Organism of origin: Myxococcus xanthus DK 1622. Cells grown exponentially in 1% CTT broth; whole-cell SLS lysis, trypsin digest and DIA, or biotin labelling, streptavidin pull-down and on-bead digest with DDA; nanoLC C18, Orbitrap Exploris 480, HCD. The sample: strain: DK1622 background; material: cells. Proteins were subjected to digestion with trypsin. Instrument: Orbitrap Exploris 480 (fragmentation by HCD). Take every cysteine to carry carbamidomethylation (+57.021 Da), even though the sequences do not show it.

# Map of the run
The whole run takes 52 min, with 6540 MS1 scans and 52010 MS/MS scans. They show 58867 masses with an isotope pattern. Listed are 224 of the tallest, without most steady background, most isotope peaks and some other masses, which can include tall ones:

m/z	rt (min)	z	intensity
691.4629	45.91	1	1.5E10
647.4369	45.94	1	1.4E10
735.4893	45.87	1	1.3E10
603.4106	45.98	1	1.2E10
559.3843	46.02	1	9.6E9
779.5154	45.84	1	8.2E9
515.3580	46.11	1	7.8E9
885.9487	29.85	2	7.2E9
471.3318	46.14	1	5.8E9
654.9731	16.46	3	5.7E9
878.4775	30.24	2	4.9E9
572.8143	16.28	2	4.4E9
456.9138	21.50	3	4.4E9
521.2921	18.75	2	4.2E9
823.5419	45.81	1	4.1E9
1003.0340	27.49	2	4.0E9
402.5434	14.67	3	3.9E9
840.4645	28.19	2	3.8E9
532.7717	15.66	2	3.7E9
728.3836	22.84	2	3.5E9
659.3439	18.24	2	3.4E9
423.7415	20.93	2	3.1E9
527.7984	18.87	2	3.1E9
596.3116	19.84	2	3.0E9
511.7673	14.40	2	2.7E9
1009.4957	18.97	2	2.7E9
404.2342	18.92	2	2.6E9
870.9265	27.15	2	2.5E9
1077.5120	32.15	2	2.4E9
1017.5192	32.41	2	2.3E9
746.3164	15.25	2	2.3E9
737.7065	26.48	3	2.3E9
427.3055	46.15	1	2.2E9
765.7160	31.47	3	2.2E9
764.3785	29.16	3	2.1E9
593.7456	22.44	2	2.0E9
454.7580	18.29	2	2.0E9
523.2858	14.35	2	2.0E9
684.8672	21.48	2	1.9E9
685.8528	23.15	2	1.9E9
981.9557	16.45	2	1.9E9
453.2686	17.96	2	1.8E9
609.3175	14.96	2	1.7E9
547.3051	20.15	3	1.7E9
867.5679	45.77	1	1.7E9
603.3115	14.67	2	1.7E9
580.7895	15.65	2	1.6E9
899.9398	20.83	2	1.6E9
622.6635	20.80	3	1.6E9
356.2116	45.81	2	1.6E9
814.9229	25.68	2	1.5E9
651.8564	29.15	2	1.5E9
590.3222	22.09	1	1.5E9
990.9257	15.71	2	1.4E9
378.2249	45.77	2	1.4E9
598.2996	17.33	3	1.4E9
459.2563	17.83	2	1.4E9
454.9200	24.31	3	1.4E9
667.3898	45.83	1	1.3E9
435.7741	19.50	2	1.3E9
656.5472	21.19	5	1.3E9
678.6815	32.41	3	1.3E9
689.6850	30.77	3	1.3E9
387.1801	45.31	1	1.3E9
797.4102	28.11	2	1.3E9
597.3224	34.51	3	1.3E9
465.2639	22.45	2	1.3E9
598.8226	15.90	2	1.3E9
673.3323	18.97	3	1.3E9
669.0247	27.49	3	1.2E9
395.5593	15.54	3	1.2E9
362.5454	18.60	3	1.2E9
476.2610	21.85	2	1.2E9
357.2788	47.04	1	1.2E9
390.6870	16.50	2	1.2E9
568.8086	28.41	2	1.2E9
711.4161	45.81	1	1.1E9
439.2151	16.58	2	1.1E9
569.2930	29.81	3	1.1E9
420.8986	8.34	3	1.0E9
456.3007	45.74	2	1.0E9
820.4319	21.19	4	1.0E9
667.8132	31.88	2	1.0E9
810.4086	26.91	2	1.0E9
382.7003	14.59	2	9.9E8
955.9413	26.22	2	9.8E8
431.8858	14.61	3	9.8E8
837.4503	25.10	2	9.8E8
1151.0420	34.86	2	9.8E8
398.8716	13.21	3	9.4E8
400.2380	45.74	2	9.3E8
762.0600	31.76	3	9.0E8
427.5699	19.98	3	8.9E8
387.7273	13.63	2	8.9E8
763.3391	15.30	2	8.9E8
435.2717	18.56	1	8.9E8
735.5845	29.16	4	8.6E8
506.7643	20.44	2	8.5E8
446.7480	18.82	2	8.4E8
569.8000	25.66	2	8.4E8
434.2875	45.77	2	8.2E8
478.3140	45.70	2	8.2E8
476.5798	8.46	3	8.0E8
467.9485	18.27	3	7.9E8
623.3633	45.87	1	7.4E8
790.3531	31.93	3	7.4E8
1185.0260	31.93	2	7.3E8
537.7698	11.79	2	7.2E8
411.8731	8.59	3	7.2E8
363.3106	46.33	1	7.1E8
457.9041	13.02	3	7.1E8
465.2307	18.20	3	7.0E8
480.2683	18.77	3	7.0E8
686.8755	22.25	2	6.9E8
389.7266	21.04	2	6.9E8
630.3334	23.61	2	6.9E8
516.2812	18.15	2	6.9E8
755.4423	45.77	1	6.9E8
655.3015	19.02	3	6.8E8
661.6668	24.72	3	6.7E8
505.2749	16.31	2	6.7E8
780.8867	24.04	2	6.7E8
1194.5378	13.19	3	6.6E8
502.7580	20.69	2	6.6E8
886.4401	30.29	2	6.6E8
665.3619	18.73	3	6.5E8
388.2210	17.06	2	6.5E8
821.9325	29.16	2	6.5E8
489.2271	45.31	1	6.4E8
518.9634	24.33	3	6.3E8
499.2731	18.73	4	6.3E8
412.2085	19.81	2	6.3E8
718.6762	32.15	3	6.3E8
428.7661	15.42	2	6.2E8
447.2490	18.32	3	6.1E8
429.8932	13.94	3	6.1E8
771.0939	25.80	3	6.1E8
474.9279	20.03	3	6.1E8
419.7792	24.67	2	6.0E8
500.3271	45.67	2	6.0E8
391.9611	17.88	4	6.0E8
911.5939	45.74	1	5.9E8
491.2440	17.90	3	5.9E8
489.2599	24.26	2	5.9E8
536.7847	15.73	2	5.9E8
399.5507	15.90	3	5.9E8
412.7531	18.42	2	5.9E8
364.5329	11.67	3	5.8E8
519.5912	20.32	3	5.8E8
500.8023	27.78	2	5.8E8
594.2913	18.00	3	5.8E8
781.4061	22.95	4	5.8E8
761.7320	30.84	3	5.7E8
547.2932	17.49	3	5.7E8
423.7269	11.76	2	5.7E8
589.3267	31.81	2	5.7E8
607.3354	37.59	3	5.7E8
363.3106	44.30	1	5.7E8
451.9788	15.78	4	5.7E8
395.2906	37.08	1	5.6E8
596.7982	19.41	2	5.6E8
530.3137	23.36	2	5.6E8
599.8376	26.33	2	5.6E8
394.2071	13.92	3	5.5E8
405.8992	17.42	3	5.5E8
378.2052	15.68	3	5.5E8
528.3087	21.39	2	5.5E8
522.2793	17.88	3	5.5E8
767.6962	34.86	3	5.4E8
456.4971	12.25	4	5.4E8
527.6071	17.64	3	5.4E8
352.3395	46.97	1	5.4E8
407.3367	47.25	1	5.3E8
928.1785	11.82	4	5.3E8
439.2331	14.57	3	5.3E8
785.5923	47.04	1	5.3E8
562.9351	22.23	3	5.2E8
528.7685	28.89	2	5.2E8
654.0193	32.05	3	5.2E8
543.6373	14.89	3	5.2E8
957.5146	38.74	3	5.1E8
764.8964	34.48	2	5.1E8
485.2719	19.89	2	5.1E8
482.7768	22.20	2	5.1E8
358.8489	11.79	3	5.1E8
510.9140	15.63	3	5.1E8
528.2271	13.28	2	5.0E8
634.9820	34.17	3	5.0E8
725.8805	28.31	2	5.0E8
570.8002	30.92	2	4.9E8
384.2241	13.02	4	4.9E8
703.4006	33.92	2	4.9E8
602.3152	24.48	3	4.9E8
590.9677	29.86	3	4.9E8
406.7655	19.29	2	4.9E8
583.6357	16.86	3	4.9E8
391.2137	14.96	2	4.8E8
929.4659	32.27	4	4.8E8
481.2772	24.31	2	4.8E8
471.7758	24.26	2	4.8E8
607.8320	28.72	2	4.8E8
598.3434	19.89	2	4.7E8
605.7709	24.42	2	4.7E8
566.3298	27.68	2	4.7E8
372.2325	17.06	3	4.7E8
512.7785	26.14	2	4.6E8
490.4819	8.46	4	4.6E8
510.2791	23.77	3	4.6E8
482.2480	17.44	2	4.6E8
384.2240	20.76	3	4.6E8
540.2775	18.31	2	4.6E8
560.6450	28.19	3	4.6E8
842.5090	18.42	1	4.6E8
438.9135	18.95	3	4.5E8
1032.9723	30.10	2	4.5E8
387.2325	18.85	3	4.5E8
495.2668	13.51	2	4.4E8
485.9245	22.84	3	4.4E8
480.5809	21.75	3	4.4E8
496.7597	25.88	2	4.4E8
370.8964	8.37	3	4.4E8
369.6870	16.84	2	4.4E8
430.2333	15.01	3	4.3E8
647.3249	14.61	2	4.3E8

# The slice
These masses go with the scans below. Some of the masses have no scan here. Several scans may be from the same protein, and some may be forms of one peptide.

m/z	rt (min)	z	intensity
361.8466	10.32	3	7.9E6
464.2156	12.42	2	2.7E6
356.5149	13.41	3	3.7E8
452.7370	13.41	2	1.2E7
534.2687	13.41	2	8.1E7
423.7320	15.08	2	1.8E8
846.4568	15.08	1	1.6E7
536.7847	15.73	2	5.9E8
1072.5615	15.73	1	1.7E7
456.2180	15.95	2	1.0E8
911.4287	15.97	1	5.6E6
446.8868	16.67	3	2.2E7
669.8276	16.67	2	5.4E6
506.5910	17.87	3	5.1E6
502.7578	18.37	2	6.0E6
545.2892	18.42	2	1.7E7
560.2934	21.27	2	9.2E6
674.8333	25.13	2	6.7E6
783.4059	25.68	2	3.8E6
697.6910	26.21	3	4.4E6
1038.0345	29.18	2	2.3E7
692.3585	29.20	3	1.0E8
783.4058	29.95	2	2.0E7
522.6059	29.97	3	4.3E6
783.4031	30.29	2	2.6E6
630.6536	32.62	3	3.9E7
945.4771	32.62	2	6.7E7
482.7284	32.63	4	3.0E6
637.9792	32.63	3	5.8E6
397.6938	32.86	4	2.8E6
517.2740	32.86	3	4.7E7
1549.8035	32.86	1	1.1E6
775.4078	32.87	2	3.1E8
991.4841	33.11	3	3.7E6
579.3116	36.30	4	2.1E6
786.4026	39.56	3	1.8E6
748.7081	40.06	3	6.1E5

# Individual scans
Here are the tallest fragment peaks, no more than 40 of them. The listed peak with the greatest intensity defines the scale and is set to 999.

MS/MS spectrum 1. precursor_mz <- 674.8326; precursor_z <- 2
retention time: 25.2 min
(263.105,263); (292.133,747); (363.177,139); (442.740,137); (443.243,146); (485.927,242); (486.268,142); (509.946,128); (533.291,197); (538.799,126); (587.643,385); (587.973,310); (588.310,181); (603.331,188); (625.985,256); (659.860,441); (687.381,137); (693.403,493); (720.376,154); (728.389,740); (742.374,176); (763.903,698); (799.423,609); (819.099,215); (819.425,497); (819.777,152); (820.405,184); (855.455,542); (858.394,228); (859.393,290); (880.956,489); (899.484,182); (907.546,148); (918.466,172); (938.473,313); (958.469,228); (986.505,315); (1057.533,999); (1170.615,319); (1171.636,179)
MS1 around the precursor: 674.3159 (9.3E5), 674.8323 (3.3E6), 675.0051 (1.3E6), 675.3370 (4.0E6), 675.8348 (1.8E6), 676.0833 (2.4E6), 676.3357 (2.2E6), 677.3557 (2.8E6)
Fragment ions:
y2	292.133
b8-NH3^2	363.177
b8	742.374
b9	855.455
b10	986.505
b11	1057.533
b12	1170.615
Best hit: GKVVDGDAIMAIC
ID confidence: 85%
Next best: anything else, 15%
Protein: Phosphoglucosamine mutase (glmM, Q1D498)

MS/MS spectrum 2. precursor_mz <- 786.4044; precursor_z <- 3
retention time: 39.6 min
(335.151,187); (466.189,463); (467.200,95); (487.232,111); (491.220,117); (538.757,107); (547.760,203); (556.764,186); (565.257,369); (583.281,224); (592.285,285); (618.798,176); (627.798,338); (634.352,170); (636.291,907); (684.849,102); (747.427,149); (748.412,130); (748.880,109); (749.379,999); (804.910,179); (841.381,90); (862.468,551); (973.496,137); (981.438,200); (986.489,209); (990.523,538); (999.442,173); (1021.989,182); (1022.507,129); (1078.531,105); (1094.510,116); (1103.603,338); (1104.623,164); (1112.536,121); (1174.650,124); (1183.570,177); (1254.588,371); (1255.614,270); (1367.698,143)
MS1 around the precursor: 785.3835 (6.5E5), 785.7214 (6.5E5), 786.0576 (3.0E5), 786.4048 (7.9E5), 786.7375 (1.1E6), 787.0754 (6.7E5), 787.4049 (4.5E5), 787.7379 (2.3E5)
Fragment ions:
y2	335.151
y3	466.189
b10-H2O^2	491.220
b11-H2O^2	547.760
b11^2	556.764
y4	565.257
b12-H2O^2	583.281
b12^2	592.285
b13-H2O^2	618.798
b13^2	627.798
y5	636.291
y6	749.379
b16^2	804.910
b8	841.381
y7	862.468
y8-NH3	973.496
b10-H2O	981.438
y8	990.523
b10	999.442
b11-H2O	1094.510
y9	1103.603
b11	1112.536
y10	1174.650
b12	1183.570
b13	1254.588
b14	1367.698
Best hit: LDHTTTGDGTLAALQLLAVMCR
ID confidence: 99%
Next best: -
Protein: Phosphoglucosamine mutase (glmM, Q1D498)

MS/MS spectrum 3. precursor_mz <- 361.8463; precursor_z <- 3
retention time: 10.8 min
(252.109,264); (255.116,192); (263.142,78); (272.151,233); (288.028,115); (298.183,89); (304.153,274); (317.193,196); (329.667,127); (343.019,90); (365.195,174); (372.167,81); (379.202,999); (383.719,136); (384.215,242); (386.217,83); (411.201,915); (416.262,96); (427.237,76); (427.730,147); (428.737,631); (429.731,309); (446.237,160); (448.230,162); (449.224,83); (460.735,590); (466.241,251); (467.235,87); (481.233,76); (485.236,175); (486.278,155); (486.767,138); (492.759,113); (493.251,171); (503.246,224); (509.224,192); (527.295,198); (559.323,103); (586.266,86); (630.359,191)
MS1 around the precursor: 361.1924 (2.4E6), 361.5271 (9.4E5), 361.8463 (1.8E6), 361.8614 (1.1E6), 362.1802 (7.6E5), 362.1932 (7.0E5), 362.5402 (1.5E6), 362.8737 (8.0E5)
Fragment ions:
b2	263.142
y4-CH4SO^2	272.151
y4^2	304.153
y6-CH4SO^2	379.202
y6^2	411.201
y7-CH4SO^2	428.737
y7^2	460.735
Best hit: YVVDEM[Oxidation]RR
ID confidence: 90%
Next best: -
Protein: Phosphoglucosamine mutase (glmM, Q1D498)
Apparently also in the isolation window: IREQLEAAR, 3+, precursor 362.54. Ions: y3 317.193, y4 446.237, b4 527.295, y5 559.323

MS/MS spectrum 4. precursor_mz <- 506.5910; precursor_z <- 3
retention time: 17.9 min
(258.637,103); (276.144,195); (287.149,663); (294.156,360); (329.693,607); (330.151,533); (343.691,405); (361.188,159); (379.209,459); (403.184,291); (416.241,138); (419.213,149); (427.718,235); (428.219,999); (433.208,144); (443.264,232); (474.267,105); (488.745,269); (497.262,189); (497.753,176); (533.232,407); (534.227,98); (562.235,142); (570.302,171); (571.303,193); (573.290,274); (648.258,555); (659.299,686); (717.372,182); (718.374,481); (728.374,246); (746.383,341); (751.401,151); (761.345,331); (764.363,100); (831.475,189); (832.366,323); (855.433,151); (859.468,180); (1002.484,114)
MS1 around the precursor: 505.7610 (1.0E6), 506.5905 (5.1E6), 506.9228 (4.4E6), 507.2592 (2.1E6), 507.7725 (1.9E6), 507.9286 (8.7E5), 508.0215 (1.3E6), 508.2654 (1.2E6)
Fragment ions:
b5^2	258.637
b6^2	287.149
b7^2	343.691
b8^2	379.209
b4	403.184
y5	533.232
b6	573.290
y6	648.258
y7	761.345
y10	1002.484
Best hit: HGAHLGIALDGDADR
ID confidence: 90%
Next best: -
Protein: Phosphoglucosamine mutase (glmM, Q1D498)

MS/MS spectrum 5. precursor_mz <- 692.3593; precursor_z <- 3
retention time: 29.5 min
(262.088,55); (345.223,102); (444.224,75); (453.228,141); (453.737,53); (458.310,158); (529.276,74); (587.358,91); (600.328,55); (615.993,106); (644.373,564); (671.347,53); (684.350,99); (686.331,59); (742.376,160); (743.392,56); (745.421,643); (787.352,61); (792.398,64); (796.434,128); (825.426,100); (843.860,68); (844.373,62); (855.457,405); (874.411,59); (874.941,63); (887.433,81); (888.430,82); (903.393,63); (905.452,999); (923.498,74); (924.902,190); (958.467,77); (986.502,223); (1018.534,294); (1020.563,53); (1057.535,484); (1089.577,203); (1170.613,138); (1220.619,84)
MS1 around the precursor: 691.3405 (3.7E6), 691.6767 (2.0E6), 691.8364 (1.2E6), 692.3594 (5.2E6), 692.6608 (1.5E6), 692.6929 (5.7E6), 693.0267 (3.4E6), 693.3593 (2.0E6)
Against scan 1, the neutral mass is about 726.41 Da heavier. Recurring here: scan 1's b8, b9, b10, b11 and b12. Moved by the same mass: scan 1's y2 to 1018.534 (y9 here).
Fragment ions:
internal-CT	262.088
y3	345.223
y8-H2O^2	444.224
y8^2	453.228
y4	458.310
b11^2	529.276
y5	587.358
y6	644.373
b7	671.347
b8	742.376
y7	745.421
b9	855.457
y8-H2O	887.433
y8-NH3	888.430
y8	905.452
b10	986.502
y9	1018.534
b11	1057.535
y10	1089.577
b12	1170.613
y11	1220.619
Best hit: GKVVDGDAIMAICTGELVAR
ID confidence: 99%
Next best: -
Protein: Phosphoglucosamine mutase (glmM, Q1D498)

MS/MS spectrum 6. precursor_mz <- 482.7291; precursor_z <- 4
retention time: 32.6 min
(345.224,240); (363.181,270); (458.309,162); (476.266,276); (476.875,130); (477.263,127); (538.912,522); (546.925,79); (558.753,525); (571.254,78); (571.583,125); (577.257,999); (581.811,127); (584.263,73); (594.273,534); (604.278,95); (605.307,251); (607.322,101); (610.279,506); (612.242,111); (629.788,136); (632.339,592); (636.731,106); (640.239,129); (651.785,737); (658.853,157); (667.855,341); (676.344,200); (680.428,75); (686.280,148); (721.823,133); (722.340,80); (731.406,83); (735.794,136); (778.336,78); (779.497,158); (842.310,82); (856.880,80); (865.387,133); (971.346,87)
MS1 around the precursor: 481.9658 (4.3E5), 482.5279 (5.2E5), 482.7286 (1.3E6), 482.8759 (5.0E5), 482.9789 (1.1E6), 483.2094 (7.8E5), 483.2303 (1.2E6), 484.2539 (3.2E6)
Fragment ions:
y3	345.224
y4	458.309
y11^2	629.788
y16-NH3^2	856.880
y16^2	865.387
Best hit: VVDGDAIMAICTGELVAR + a calcium ion in place of two protons (+37.947 Da) (site open)
ID confidence: 35%
Next best: anything else, 65%
Protein: Phosphoglucosamine mutase (glmM, Q1D498), if the peptide is right

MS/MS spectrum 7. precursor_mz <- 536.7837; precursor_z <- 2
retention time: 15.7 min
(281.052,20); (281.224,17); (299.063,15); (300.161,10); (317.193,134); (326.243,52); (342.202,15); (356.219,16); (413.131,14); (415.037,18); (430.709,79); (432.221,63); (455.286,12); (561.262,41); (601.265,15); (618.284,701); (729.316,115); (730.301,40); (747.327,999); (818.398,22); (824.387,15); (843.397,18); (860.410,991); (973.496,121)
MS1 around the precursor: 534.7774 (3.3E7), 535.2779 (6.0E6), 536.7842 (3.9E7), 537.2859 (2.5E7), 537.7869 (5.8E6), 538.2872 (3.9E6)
Fragment ions:
y3	317.193
b3	326.243
internal-LIE	356.219
y8^2	430.709
y4	432.221
b4	455.286
y5	561.262
y6	618.284
y7-H2O	729.316
y7-NH3	730.301
y7	747.327
y8	860.410
y9	973.496
Best hit: VLIEGEDAAR
ID confidence: 99%
Next best: -
Protein: Phosphoglucosamine mutase (glmM, Q1D498)

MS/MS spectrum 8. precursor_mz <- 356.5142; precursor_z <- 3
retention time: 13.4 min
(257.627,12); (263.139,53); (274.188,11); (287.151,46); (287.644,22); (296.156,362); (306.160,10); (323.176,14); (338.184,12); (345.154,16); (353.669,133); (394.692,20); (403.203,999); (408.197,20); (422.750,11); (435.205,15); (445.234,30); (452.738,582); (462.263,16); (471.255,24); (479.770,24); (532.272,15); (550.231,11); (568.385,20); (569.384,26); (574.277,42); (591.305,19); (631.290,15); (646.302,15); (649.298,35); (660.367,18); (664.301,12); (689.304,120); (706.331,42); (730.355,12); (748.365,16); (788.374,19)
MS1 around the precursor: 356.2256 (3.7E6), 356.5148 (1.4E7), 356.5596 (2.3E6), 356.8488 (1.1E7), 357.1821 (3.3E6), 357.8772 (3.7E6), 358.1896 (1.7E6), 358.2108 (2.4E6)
Compared with scan 3, the neutral mass is about 16.00 Da lighter. The peaks in common include that scan's b2. Shifted by that mass, divided by the ion's charge: scan 3's y4^2 to 296.156, y6^2 to 403.203, y7^2 to 452.738.
Fragment ions:
b2	263.139
y4-H2O^2	287.151
y4-NH3^2	287.644
y4^2	296.156
y5-NH3^2	345.154
y5^2	353.669
y6-NH3^2	394.692
y6^2	403.203
y3-NH3	445.234
y7^2	452.738
y3	462.263
y4-NH3	574.277
y4	591.305
y5-NH3	689.304
y5	706.331
y6-NH3	788.374
Best hit: YVVDEMRR
ID confidence: 99%
Next best: -
Protein: Phosphoglucosamine mutase (glmM, Q1D498)

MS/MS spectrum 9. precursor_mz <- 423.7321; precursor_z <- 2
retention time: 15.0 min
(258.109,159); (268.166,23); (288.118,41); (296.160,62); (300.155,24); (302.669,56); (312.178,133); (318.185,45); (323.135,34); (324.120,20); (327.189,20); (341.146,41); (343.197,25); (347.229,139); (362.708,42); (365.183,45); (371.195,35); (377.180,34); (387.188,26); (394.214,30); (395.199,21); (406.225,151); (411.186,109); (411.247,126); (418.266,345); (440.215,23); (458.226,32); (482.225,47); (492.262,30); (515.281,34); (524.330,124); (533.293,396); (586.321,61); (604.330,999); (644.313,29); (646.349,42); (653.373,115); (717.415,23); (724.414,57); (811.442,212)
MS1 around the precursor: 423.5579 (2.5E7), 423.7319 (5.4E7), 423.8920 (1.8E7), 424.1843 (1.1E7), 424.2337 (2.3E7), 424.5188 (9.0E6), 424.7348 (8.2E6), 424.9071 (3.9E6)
Fragment ions:
b3-H2O	296.160
internal-IAD	300.155
y6^2	302.669
y3	347.229
internal-IADA	371.195
internal-DALS	387.188
b4-H2O	411.186
y4	418.266
b5-H2O	482.225
y5-H2O	515.281
y5	533.293
y6-H2O	586.321
y6	604.330
y7	717.415
Best hit: EIADALSK
ID confidence: 95%
Next best: -
Protein: Phosphoglucosamine mutase (glmM, Q1D498)
Apparently also in the isolation window: EQTVSAELVHR, 3+, precursor 423.56. Ions: b2 258.109, y2 312.178, y3 411.247, b4 458.226, y4 524.330, y5 653.373, y6 724.414, y7 811.442

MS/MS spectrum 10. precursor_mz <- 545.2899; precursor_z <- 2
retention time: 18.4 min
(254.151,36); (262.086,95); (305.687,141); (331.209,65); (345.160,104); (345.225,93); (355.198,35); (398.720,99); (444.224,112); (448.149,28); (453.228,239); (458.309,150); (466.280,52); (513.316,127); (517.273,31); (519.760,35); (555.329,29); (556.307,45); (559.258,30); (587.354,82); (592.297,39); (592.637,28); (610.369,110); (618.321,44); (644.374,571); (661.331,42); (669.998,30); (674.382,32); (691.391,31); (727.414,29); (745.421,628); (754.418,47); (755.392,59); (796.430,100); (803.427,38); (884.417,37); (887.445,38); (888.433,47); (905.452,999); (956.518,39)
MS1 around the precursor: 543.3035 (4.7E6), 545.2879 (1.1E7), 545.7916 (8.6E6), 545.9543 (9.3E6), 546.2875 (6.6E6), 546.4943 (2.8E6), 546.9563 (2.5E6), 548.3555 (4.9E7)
Relative to scan 5, this peptide measures about 985.49 Da lighter. The peaks in common include scan 5's y3, y4, y5, y6, y7, y8 and y8^2.
Fragment ions:
internal-CT	262.086
b3	345.160
y3	345.225
y8-H2O^2	444.224
internal-CTGE	448.149
y8^2	453.228
y4	458.309
y5	587.354
y6	644.374
y7-H2O	727.414
y7	745.421
y8-H2O	887.445
y8-NH3	888.433
y8	905.452
Best hit: AICTGELVAR
ID confidence: 99%
Next best: -
Protein: Phosphoglucosamine mutase (glmM, Q1D498)

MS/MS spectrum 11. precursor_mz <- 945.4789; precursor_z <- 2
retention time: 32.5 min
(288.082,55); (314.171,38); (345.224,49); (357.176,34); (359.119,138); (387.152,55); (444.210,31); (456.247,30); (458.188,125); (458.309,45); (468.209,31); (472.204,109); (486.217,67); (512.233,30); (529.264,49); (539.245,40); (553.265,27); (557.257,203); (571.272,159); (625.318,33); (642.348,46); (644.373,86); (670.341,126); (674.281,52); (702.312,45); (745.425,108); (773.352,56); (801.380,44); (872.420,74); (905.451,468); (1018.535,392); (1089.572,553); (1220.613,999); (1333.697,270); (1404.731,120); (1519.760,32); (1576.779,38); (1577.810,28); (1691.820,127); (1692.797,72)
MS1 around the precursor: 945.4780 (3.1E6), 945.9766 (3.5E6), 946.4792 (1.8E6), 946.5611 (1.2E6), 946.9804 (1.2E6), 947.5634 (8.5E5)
Relative to scan 5, this peptide measures about 185.11 Da lighter. Shared peaks include that scan's y3, y4, y6, y7, y8, y9, y10 and y11. Moved by the same mass: that scan's b8 to 557.257 (b6 here), b9 to 670.341 (b7 here), b10 to 801.380 (b8 here), b11 to 872.420 (b9 here).
Fragment ions:
internal-DGD	288.082
b3	314.171
y3	345.224
internal-GDAI	357.176
internal-DGDA	359.119
internal-VDGD	387.152
y4	458.309
b5-H2O	468.209
b5	486.217
a6	529.264
b6-H2O	539.245
b6	557.257
a7	642.348
y6	644.373
b7	670.341
y7	745.425
b8	801.380
b9	872.420
y8	905.451
y9	1018.535
y10	1089.572
y11	1220.613
y12	1333.697
y13	1404.731
y14	1519.760
y15	1576.779
y16	1691.820
Best hit: VVDGDAIMAICTGELVAR
ID confidence: 99%
Next best: -
Protein: Phosphoglucosamine mutase (glmM, Q1D498)

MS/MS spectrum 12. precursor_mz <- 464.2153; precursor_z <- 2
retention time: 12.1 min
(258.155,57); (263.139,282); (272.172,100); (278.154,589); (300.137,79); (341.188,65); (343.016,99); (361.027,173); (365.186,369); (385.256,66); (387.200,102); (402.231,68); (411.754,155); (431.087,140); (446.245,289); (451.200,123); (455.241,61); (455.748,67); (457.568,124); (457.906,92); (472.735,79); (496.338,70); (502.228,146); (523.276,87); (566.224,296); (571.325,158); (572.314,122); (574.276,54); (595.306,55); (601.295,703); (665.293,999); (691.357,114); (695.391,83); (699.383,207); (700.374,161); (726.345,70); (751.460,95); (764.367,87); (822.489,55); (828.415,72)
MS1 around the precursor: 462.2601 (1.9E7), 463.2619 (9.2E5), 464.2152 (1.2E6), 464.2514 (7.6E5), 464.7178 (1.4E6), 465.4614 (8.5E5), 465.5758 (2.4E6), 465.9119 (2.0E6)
Relative to scan 8, this peptide measures about 140.10 Da lighter. Recurring here: that scan's b2. Moved by the same mass: scan 8's y4 to 451.200 (y3 here), y5 to 566.224 (y4 here).
Fragment ions:
y2-CH4SO	258.155
b2	263.139
y3-CH4SO	387.200
y3	451.200
y4-CH4SO	502.228
y4	566.224
y5-CH4SO	601.295
y5	665.293
y6	764.367
Best hit: YVVDEM[Oxidation]R
ID confidence: 99%
Next best: -
Protein: Phosphoglucosamine mutase (glmM, Q1D498)

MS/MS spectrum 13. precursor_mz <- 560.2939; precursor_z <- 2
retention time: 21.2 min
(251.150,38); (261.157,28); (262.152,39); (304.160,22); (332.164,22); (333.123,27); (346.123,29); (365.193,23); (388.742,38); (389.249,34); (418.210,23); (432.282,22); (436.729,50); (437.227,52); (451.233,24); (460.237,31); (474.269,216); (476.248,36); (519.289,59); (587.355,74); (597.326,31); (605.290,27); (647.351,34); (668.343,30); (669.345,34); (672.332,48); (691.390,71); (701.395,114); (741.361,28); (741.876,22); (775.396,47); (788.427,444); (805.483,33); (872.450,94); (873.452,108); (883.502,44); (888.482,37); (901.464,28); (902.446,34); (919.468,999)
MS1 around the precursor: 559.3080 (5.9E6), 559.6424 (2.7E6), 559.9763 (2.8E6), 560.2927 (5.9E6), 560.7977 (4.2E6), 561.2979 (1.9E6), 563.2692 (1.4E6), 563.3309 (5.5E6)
Fragment ions:
y2	304.160
b3	332.164
internal-MSN	333.123
y8-H2O^2	451.233
y8^2	460.237
y4	474.269
y5	587.355
y6	701.395
y7	788.427
y8-H2O	901.464
y8-NH3	902.446
y8	919.468
Best hit: TVMSNIGLER
ID confidence: 99%
Next best: -
Protein: Phosphoglucosamine mutase (glmM, Q1D498)

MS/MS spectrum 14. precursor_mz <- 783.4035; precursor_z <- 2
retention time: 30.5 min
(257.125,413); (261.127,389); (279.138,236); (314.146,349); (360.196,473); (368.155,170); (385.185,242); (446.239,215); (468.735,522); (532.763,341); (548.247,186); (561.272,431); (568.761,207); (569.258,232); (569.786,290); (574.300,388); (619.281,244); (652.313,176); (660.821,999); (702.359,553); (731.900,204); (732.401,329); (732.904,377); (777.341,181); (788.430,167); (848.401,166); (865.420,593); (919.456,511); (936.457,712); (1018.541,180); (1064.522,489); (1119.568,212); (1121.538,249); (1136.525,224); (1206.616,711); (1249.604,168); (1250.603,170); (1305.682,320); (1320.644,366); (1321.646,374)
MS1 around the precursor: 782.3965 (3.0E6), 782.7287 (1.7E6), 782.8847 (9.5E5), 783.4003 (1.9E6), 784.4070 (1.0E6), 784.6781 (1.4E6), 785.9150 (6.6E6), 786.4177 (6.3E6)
Fragment ions:
b2	261.127
b3	360.196
y7	788.430
b8	865.420
y8	919.456
y9	1018.541
y10	1119.568
y11	1206.616
y12	1305.682
Best hit: M[Oxidation]LVSTVMSNIGLER
ID confidence: 99%
Next best: -
Protein: Phosphoglucosamine mutase (glmM, Q1D498)

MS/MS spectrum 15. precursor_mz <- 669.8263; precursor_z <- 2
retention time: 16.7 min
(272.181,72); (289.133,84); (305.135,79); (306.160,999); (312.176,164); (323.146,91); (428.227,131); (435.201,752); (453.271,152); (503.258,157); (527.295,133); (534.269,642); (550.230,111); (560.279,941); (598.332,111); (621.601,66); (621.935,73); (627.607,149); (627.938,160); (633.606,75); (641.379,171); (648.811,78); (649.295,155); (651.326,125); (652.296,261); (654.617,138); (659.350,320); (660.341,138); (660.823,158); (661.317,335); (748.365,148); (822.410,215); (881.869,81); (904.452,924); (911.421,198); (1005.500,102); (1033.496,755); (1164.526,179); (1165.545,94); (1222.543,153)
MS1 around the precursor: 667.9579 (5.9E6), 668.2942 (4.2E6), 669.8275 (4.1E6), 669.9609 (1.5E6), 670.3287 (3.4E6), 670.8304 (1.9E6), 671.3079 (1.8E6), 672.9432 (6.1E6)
Fragment ions:
y2-NH3	289.133
y2	306.160
b4	428.227
y3	435.201
y8^2	534.269
y4	550.230
y5	649.295
prec-H2O^2	660.823
prec-NH3^2	661.317
y6	748.365
b8	904.452
y7	911.421
a9	1005.500
b9	1033.496
b10	1164.526
y9-NH3	1165.545
y10-NH3	1222.543
Best hit: VGDRYVVDEMR
ID confidence: 99%
Next best: -
Protein: Phosphoglucosamine mutase (glmM, Q1D498)

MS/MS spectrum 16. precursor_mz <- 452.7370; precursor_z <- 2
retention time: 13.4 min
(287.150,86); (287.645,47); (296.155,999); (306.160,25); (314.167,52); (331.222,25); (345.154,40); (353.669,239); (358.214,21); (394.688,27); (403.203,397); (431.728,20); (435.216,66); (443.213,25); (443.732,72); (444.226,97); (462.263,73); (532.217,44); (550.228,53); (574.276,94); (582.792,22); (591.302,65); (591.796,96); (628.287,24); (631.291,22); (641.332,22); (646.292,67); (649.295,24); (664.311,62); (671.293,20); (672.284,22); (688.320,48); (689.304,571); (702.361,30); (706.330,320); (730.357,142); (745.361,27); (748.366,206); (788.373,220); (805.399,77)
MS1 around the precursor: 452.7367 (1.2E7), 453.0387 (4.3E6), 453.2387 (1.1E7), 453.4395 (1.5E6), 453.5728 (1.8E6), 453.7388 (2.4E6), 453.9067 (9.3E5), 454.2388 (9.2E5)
Compared with scan 8, this peptide measures about 163.06 Da lighter. The two peak together, so the shorter may have broken off the longer in the ion source. Shared peaks include that scan's y3, y4, y4^2, y5, y5^2 and y6^2.
Fragment ions:
y4-H2O^2	287.150
y4-NH3^2	287.645
y4^2	296.155
b3	314.167
y2	331.222
y5-NH3^2	345.154
y5^2	353.669
y6-NH3^2	394.688
y6^2	403.203
b4	443.213
prec-H2O^2	443.732
prec-NH3^2	444.226
y3	462.263
internal-DEMR	532.217
y4-NH3	574.276
y4	591.302
y5-H2O	688.320
y5-NH3	689.304
a6	702.361
y5	706.330
b6	730.357
y6-NH3	788.373
y6	805.399
Best hit: VVDEMRR
ID confidence: 99%
Next best: -
Protein: Phosphoglucosamine mutase (glmM, Q1D498)

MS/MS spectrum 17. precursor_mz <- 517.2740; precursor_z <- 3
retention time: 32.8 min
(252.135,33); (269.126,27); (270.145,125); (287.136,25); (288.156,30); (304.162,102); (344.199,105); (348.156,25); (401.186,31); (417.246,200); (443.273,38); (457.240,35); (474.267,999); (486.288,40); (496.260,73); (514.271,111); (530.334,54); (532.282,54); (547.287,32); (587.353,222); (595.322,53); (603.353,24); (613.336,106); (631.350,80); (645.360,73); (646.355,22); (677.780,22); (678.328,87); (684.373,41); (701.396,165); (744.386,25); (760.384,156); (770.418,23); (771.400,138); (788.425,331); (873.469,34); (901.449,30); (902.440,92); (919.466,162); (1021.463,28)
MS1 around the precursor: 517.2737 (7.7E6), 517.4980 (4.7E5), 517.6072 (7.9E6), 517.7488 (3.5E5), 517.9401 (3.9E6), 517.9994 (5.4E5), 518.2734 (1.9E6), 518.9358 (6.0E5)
Relative to scan 14, the neutral mass is about 15.99 Da lighter. Recurring here: that scan's y7 and y8. Moved by the same mass: scan 14's b3 to 344.199.
Fragment ions:
internal-VST-H2O	270.145
y2-NH3	287.136
internal-VST	288.156
y2	304.162
b3	344.199
y3	417.246
y4-NH3	457.240
y4	474.267
b5-H2O	514.271
b5	532.282
y5	587.353
a6	603.353
b6-H2O	613.336
b6	631.350
y6-NH3	684.373
y6	701.396
b7-H2O	744.386
y7-H2O	770.418
y7-NH3	771.400
y7	788.425
y8-H2O	901.449
y8-NH3	902.440
y8	919.466
Best hit: MLVSTVMSNIGLER
ID confidence: 99%
Next best: -
Protein: Phosphoglucosamine mutase (glmM, Q1D498)
Apparently also in the isolation window: AKFEAMIDDLIER, 3+, precursor 517.60. Ions: b5 547.287, y5 645.360, b6 678.328, y6 760.384, y7 873.469, b9 1021.463

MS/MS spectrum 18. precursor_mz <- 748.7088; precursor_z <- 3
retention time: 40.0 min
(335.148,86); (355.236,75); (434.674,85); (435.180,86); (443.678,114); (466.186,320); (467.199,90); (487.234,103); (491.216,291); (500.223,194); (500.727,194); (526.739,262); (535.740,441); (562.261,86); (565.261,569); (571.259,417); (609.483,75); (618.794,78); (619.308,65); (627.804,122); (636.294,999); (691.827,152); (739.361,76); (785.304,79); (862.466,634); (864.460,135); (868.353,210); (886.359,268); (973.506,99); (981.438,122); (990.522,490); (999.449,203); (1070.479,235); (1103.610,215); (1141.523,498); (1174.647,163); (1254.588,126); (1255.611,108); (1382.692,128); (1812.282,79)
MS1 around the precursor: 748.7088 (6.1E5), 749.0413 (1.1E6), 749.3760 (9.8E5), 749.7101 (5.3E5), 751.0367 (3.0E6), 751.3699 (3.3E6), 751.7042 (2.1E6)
Compared with scan 2, this peptide measures about 113.09 Da lighter. Shared peaks include scan 2's y2, y3, y4, y5, y7, y8, y9 and y10. Shifted by that mass, divided by the ion's charge: scan 2's b10 to 886.359 (b9 here), b11 to 999.449 (b10 here), b11^2 to 500.223 (b10^2 here), b12 to 1070.479 (b11 here), b12^2 to 535.740 (b11^2 here).
Fragment ions:
y2	335.148
internal-LQL	355.236
b9-H2O^2	434.674
b9^2	443.678
y3	466.186
b10-H2O^2	491.216
b10^2	500.223
b10^2 M+1	500.727
b11-H2O^2	526.739
b11^2	535.740
b12-H2O^2	562.261
y4	565.261
b12^2	571.259
b13-H2O^2	618.794
b13^2	627.804
y5	636.294
b14^2	691.827
b15-H2O^2	739.361
b8	785.304
y7	862.466
b9-H2O	868.353
b9	886.359
y8-NH3	973.506
b10-H2O	981.438
y8	990.522
b10	999.449
b11	1070.479
y9	1103.610
b12	1141.523
y10	1174.647
b13	1254.588
Best hit: DHTTTGDGTLAALQLLAVMCR
ID confidence: 99%
Next best: -
Protein: Phosphoglucosamine mutase (glmM, Q1D498)

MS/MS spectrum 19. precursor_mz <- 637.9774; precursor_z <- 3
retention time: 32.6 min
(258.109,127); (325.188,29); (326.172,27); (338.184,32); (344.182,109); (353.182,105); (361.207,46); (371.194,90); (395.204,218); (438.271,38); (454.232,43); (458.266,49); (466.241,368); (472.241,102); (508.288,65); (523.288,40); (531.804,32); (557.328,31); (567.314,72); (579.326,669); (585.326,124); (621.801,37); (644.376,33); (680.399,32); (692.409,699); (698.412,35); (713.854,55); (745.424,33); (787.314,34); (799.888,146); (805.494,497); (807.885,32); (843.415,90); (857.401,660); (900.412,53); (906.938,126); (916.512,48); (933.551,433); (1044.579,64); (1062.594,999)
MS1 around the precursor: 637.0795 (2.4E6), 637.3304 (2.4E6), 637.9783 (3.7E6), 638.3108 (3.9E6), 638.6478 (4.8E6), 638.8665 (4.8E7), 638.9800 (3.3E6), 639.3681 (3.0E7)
Fragment ions: none made
Best hit: unknown

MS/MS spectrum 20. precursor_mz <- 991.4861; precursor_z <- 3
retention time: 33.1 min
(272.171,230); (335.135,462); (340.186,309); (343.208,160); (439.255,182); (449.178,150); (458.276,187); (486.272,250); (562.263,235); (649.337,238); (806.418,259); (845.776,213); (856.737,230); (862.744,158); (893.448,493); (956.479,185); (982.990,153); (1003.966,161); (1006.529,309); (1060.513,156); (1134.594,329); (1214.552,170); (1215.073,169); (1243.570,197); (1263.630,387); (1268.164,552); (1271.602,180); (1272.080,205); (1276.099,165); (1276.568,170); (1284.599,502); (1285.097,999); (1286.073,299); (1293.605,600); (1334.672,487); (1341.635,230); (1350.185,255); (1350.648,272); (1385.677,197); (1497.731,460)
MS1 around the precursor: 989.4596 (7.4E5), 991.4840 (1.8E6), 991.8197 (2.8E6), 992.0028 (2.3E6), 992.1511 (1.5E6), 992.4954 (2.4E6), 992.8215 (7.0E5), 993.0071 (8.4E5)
Fragment ions:
b3	335.135
b4	449.178
b5	562.263
b23^2	1214.552
b25-H2O^2	1284.599
b25-NH3^2	1285.097
b25^2	1293.605
b26-NH3^2	1341.635
y14	1385.677
Best hit: NGYNLGGEQSGHLIFLDHTTTGDGTLAAL
ID confidence: 60%
Next best: anything else, 40%
Protein: Phosphoglucosamine mutase (glmM, Q1D498), if the peptide is right

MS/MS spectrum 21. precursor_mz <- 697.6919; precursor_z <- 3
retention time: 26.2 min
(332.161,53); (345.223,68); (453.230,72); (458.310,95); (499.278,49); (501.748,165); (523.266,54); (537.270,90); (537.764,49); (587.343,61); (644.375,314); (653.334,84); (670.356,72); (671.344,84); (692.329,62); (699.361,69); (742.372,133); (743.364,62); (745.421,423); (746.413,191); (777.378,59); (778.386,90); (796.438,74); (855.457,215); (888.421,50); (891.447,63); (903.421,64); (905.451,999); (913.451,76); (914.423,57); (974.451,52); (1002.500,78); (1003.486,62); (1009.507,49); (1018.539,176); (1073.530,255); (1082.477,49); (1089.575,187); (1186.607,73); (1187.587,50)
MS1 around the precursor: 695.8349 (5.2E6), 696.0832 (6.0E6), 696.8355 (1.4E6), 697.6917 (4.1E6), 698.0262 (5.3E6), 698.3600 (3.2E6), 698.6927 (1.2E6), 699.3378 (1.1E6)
Relative to scan 5, the neutral mass is about 16.00 Da heavier. The peaks in common include scan 5's y4, y5, y6, y7, y8, y8^2, y9 and y10. Shifted by that mass, divided by the ion's charge: that scan's b10 to 1002.500, b11 to 1073.530, b11^2 to 537.270, b12 to 1186.607.
Fragment ions:
internal-AIM[Oxidation]	332.161
y3	345.223
y8^2	453.230
y4	458.310
b10^2	501.748
b11^2	537.270
y5	587.343
y6	644.375
b7-H2O	653.334
b7	671.344
b8	742.372
y7	745.421
b9	855.457
y8-NH3	888.421
y8	905.451
b10	1002.500
y9	1018.539
b11	1073.530
y10	1089.575
b12	1186.607
Best hit: GKVVDGDAIM[Oxidation]AICTGELVAR
ID confidence: 99%
Next best: -
Protein: Phosphoglucosamine mutase (glmM, Q1D498)

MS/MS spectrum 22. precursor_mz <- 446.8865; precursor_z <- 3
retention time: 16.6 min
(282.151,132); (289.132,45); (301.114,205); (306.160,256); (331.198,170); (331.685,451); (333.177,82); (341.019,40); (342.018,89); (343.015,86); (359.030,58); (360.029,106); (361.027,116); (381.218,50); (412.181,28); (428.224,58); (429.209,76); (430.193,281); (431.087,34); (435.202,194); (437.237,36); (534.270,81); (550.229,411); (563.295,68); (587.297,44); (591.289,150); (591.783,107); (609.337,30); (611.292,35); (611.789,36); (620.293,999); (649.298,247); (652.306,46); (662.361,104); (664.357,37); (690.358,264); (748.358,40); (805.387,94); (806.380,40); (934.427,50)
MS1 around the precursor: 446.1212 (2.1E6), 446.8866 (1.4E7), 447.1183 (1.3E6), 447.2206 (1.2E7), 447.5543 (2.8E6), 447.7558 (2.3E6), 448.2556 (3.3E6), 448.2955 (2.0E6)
The same neutral mass as scan 15, at another charge and at about the same time. Recurring here: scan 15's b4, y2, y3, y4, y5 and y8^2.
Fragment ions:
y2-NH3	289.132
y2	306.160
b4	428.224
y3	435.202
y8^2	534.270
y4	550.229
a5	563.295
b5	591.289
y9^2	591.783
y10-H2O^2	611.292
y10-H2O^2 M+1	611.789
y10^2	620.293
y5	649.298
a6	662.361
b6	690.358
Best hit: VGDRYVVDEMR
ID confidence: 99%
Next best: -
Protein: Phosphoglucosamine mutase (glmM, Q1D498)

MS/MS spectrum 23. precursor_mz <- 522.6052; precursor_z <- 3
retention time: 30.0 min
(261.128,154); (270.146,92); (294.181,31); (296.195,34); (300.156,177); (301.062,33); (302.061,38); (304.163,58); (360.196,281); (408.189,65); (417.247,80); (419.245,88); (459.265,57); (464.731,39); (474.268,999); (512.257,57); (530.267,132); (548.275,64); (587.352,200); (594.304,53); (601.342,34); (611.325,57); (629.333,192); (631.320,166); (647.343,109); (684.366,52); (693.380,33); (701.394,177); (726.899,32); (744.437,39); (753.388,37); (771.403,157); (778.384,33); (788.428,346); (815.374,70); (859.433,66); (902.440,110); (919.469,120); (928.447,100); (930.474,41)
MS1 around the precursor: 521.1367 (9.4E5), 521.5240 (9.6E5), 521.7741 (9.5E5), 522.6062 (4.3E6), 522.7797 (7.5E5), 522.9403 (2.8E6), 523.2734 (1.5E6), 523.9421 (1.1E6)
Same neutral mass as scan 14, at another charge. The peaks in common include scan 14's b2, b3, y7 and y8.
Fragment ions:
b2	261.128
y5^2	294.181
b3-CH4SO	296.195
internal-GLE	300.156
y2	304.163
b3	360.196
y3	417.247
y4	474.268
b5-H2O	530.267
b5	548.275
y5	587.352
b6-H2O	629.333
b6	647.343
y6-NH3	684.366
y6	701.394
y7-NH3	771.403
b7	778.384
y7	788.428
y8-NH3	902.440
y8	919.469
Best hit: M[Oxidation]LVSTVMSNIGLER
ID confidence: 99%
Next best: -
Protein: Phosphoglucosamine mutase (glmM, Q1D498)

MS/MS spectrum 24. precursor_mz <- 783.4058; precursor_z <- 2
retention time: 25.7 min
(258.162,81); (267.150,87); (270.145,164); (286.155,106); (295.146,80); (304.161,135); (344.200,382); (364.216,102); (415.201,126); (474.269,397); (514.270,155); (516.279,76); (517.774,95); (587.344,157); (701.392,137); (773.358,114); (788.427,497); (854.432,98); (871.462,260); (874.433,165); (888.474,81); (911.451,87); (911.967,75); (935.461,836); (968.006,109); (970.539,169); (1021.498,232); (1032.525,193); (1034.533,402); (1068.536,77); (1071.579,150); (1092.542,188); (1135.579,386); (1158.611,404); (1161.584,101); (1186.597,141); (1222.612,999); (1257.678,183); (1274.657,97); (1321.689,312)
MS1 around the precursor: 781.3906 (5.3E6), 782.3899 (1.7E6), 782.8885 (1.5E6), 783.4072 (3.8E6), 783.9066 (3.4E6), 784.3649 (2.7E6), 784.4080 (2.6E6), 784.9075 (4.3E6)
Same neutral mass as scan 23, at another charge, but 4 min earlier. A modification may sit on another residue here, which would move the fragments between the two sites. The peaks in common include scan 23's y2, y4, y5, y6 and y7.
Fragment ions:
y2-H2O	286.155
y2	304.161
b3	344.200
y4	474.269
b5-H2O	514.270
y9^2	517.774
y5	587.344
y6	701.392
y7	788.427
y8-CH4SO	871.462
y8	935.461
y9-CH4SO	970.539
y9	1034.533
y10-CH4SO	1071.579
b10	1092.542
y10	1135.579
y11-CH4SO	1158.611
y11	1222.612
y12-CH4SO	1257.678
y12	1321.689
Best hit: MLVSTVM[Oxidation]SNIGLER
ID confidence: 99%
Next best: -
Protein: Phosphoglucosamine mutase (glmM, Q1D498)

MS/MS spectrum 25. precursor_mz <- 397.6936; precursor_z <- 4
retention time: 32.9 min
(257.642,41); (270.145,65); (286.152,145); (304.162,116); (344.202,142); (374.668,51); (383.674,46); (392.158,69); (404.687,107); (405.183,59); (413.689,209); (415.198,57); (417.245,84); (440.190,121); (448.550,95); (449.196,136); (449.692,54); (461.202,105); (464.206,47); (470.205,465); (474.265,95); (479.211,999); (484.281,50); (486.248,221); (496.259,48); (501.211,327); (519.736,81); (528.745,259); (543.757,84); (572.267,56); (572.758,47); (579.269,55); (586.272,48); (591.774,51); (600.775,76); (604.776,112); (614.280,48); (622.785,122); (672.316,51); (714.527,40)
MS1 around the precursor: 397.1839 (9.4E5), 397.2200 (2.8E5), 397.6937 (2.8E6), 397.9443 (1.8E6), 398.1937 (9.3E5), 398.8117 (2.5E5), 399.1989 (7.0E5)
Fragment ions: none made
Best hit: none found

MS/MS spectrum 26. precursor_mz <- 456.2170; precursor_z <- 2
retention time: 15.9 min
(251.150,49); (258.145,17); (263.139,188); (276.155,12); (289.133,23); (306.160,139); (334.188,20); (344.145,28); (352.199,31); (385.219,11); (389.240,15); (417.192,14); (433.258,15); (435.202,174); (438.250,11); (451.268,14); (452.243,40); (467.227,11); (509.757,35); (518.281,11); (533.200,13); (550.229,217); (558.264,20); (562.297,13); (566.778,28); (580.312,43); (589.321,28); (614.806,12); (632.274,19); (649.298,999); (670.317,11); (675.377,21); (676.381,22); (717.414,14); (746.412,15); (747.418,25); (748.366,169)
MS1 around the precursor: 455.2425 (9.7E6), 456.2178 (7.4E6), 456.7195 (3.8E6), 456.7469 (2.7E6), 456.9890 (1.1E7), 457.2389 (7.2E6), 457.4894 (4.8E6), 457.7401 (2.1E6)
Compared with scan 12, the neutral mass is about 16.00 Da lighter. The peaks in common include scan 12's b2. Moved by the same mass: that scan's y3 to 435.202, y4 to 550.229, y5 to 649.298, y6 to 748.366.
Fragment ions:
b2	263.139
y2-NH3	289.133
y2	306.160
internal-VDE	344.145
y3-H2O	417.192
y3	435.202
y4-NH3	533.200
y4	550.229
y5-NH3	632.274
y5	649.298
y6	748.366
Best hit: YVVDEMR
ID confidence: 99%
Next best: -
Protein: Phosphoglucosamine mutase (glmM, Q1D498)

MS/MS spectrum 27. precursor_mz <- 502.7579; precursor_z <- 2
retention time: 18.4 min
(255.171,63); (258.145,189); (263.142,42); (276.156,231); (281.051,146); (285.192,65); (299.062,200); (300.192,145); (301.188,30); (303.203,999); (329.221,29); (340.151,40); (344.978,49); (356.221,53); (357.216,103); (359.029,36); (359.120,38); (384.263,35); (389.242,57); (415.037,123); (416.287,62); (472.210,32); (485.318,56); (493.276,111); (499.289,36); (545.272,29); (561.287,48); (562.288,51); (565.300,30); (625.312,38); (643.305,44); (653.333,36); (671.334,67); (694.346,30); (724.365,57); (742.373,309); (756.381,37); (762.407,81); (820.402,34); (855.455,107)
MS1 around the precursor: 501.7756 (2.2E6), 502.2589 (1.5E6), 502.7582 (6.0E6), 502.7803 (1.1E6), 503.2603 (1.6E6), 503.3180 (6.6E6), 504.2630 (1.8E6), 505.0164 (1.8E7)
Against scan 5, the neutral mass is about 1070.55 Da lighter. The peaks in common include that scan's b7, b8 and b9.
Fragment ions:
y2	263.142
b3	285.192
b4	384.263
b5	499.289
b7-H2O	653.333
b7	671.334
b8-H2O	724.365
b8	742.373
b9	855.455
Best hit: GKVVDGDAIM
ID confidence: 99%
Next best: -
Protein: Phosphoglucosamine mutase (glmM, Q1D498)

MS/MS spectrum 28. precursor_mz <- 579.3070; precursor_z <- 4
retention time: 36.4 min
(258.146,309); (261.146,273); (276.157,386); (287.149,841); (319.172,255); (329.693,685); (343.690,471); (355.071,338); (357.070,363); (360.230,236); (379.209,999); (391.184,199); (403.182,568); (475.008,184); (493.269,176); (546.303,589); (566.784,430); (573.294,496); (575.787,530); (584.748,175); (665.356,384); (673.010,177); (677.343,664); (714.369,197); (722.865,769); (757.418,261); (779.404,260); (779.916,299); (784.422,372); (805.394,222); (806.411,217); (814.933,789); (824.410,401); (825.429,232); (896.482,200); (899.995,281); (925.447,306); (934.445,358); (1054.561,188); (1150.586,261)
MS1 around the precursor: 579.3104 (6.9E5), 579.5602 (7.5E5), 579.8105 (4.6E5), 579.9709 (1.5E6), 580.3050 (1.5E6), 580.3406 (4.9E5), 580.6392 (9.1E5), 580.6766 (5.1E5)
Relative to scan 4, the neutral mass is about 796.45 Da heavier. Recurring here: that scan's b4, b6, b6^2, b7^2 and b8^2.
Fragment ions:
y2-H2O	258.146
y2	276.157
b6^2	287.149
b7^2	343.690
b8^2	379.209
y3	391.184
b4	403.182
b10^2	493.269
b6	573.294
y12^2	665.356
y13^2	722.865
b8	757.418
y14^2	779.404
y15-NH3^2	806.411
y15^2	814.933
y17^2	899.995
Best hit: HGAHLGIALDGDADRLIVVDEK
ID confidence: 90%
Next best: -
Protein: Phosphoglucosamine mutase (glmM, Q1D498)
Apparently also in the isolation window: VLFVEPQTFMNLSGR, 3+, precursor 579.97. Ions: y3 319.172, b3 360.230, y5 546.303, y6 677.343, y7 824.410

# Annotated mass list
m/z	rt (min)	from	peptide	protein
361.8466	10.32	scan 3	YVVDEM[Oxidation]RR	glmM
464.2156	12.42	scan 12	YVVDEM[Oxidation]R	glmM
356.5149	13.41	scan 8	YVVDEMRR	glmM
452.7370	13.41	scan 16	VVDEMRR	glmM
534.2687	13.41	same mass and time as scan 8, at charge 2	YVVDEMRR	glmM
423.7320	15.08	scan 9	EIADALSK	glmM
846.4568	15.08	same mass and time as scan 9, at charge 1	EIADALSK	glmM
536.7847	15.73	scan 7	VLIEGEDAAR	glmM
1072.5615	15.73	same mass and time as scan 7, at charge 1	VLIEGEDAAR	glmM
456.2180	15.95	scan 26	YVVDEMR	glmM
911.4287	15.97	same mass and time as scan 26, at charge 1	YVVDEMR	glmM
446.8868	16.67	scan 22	VGDRYVVDEMR	glmM
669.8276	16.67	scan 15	VGDRYVVDEMR	glmM
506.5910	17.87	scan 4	HGAHLGIALDGDADR	glmM
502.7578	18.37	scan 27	GKVVDGDAIM	glmM
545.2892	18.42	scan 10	AICTGELVAR	glmM
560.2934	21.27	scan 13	TVMSNIGLER	glmM
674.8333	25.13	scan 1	GKVVDGDAIMAIC	glmM
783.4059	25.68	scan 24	MLVSTVM[Oxidation]SNIGLER	glmM
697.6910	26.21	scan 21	GKVVDGDAIM[Oxidation]AICTGELVAR	glmM
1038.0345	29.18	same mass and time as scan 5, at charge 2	GKVVDGDAIMAICTGELVAR	glmM
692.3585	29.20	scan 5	GKVVDGDAIMAICTGELVAR	glmM
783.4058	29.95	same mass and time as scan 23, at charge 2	M[Oxidation]LVSTVMSNIGLER	glmM
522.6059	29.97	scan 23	M[Oxidation]LVSTVMSNIGLER	glmM
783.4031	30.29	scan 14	M[Oxidation]LVSTVMSNIGLER	glmM
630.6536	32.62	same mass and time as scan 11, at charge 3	VVDGDAIMAICTGELVAR	glmM
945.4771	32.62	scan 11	VVDGDAIMAICTGELVAR	glmM
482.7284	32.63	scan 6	VVDGDAIMAICTGELVAR plus a calcium ion in place of two protons (+37.947 Da), site not determined (only a guess)	glmM, if the peptide is right
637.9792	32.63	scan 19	unlabelled	-
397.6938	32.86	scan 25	unlabelled	-
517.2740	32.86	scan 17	MLVSTVMSNIGLER	glmM
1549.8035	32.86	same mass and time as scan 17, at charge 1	MLVSTVMSNIGLER	glmM
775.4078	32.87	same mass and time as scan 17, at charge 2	MLVSTVMSNIGLER	glmM
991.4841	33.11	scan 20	NGYNLGGEQSGHLIFLDHTTTGDGTLAAL (uncertain)	glmM, if the peptide is right
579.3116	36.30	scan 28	HGAHLGIALDGDADRLIVVDEK	glmM
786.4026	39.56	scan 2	LDHTTTGDGTLAALQLLAVMCR	glmM
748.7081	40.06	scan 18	DHTTTGDGTLAALQLLAVMCR	glmM

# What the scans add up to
- Scans 1, 2, 3, 4, 5, 7, 8, 9, 10, 11, 12, 13, 14, 15, 16, 17, 18, 21, 22, 23, 24, 26, 27 and 28: 17 peptides of Phosphoglucosamine mutase (glmM, Q1D498). These scans cover residues 242-283, 290-303, 317-328, 344-365, 431-440 and 447-454 of its 458 residues. Scans 6 and 20 may belong here too.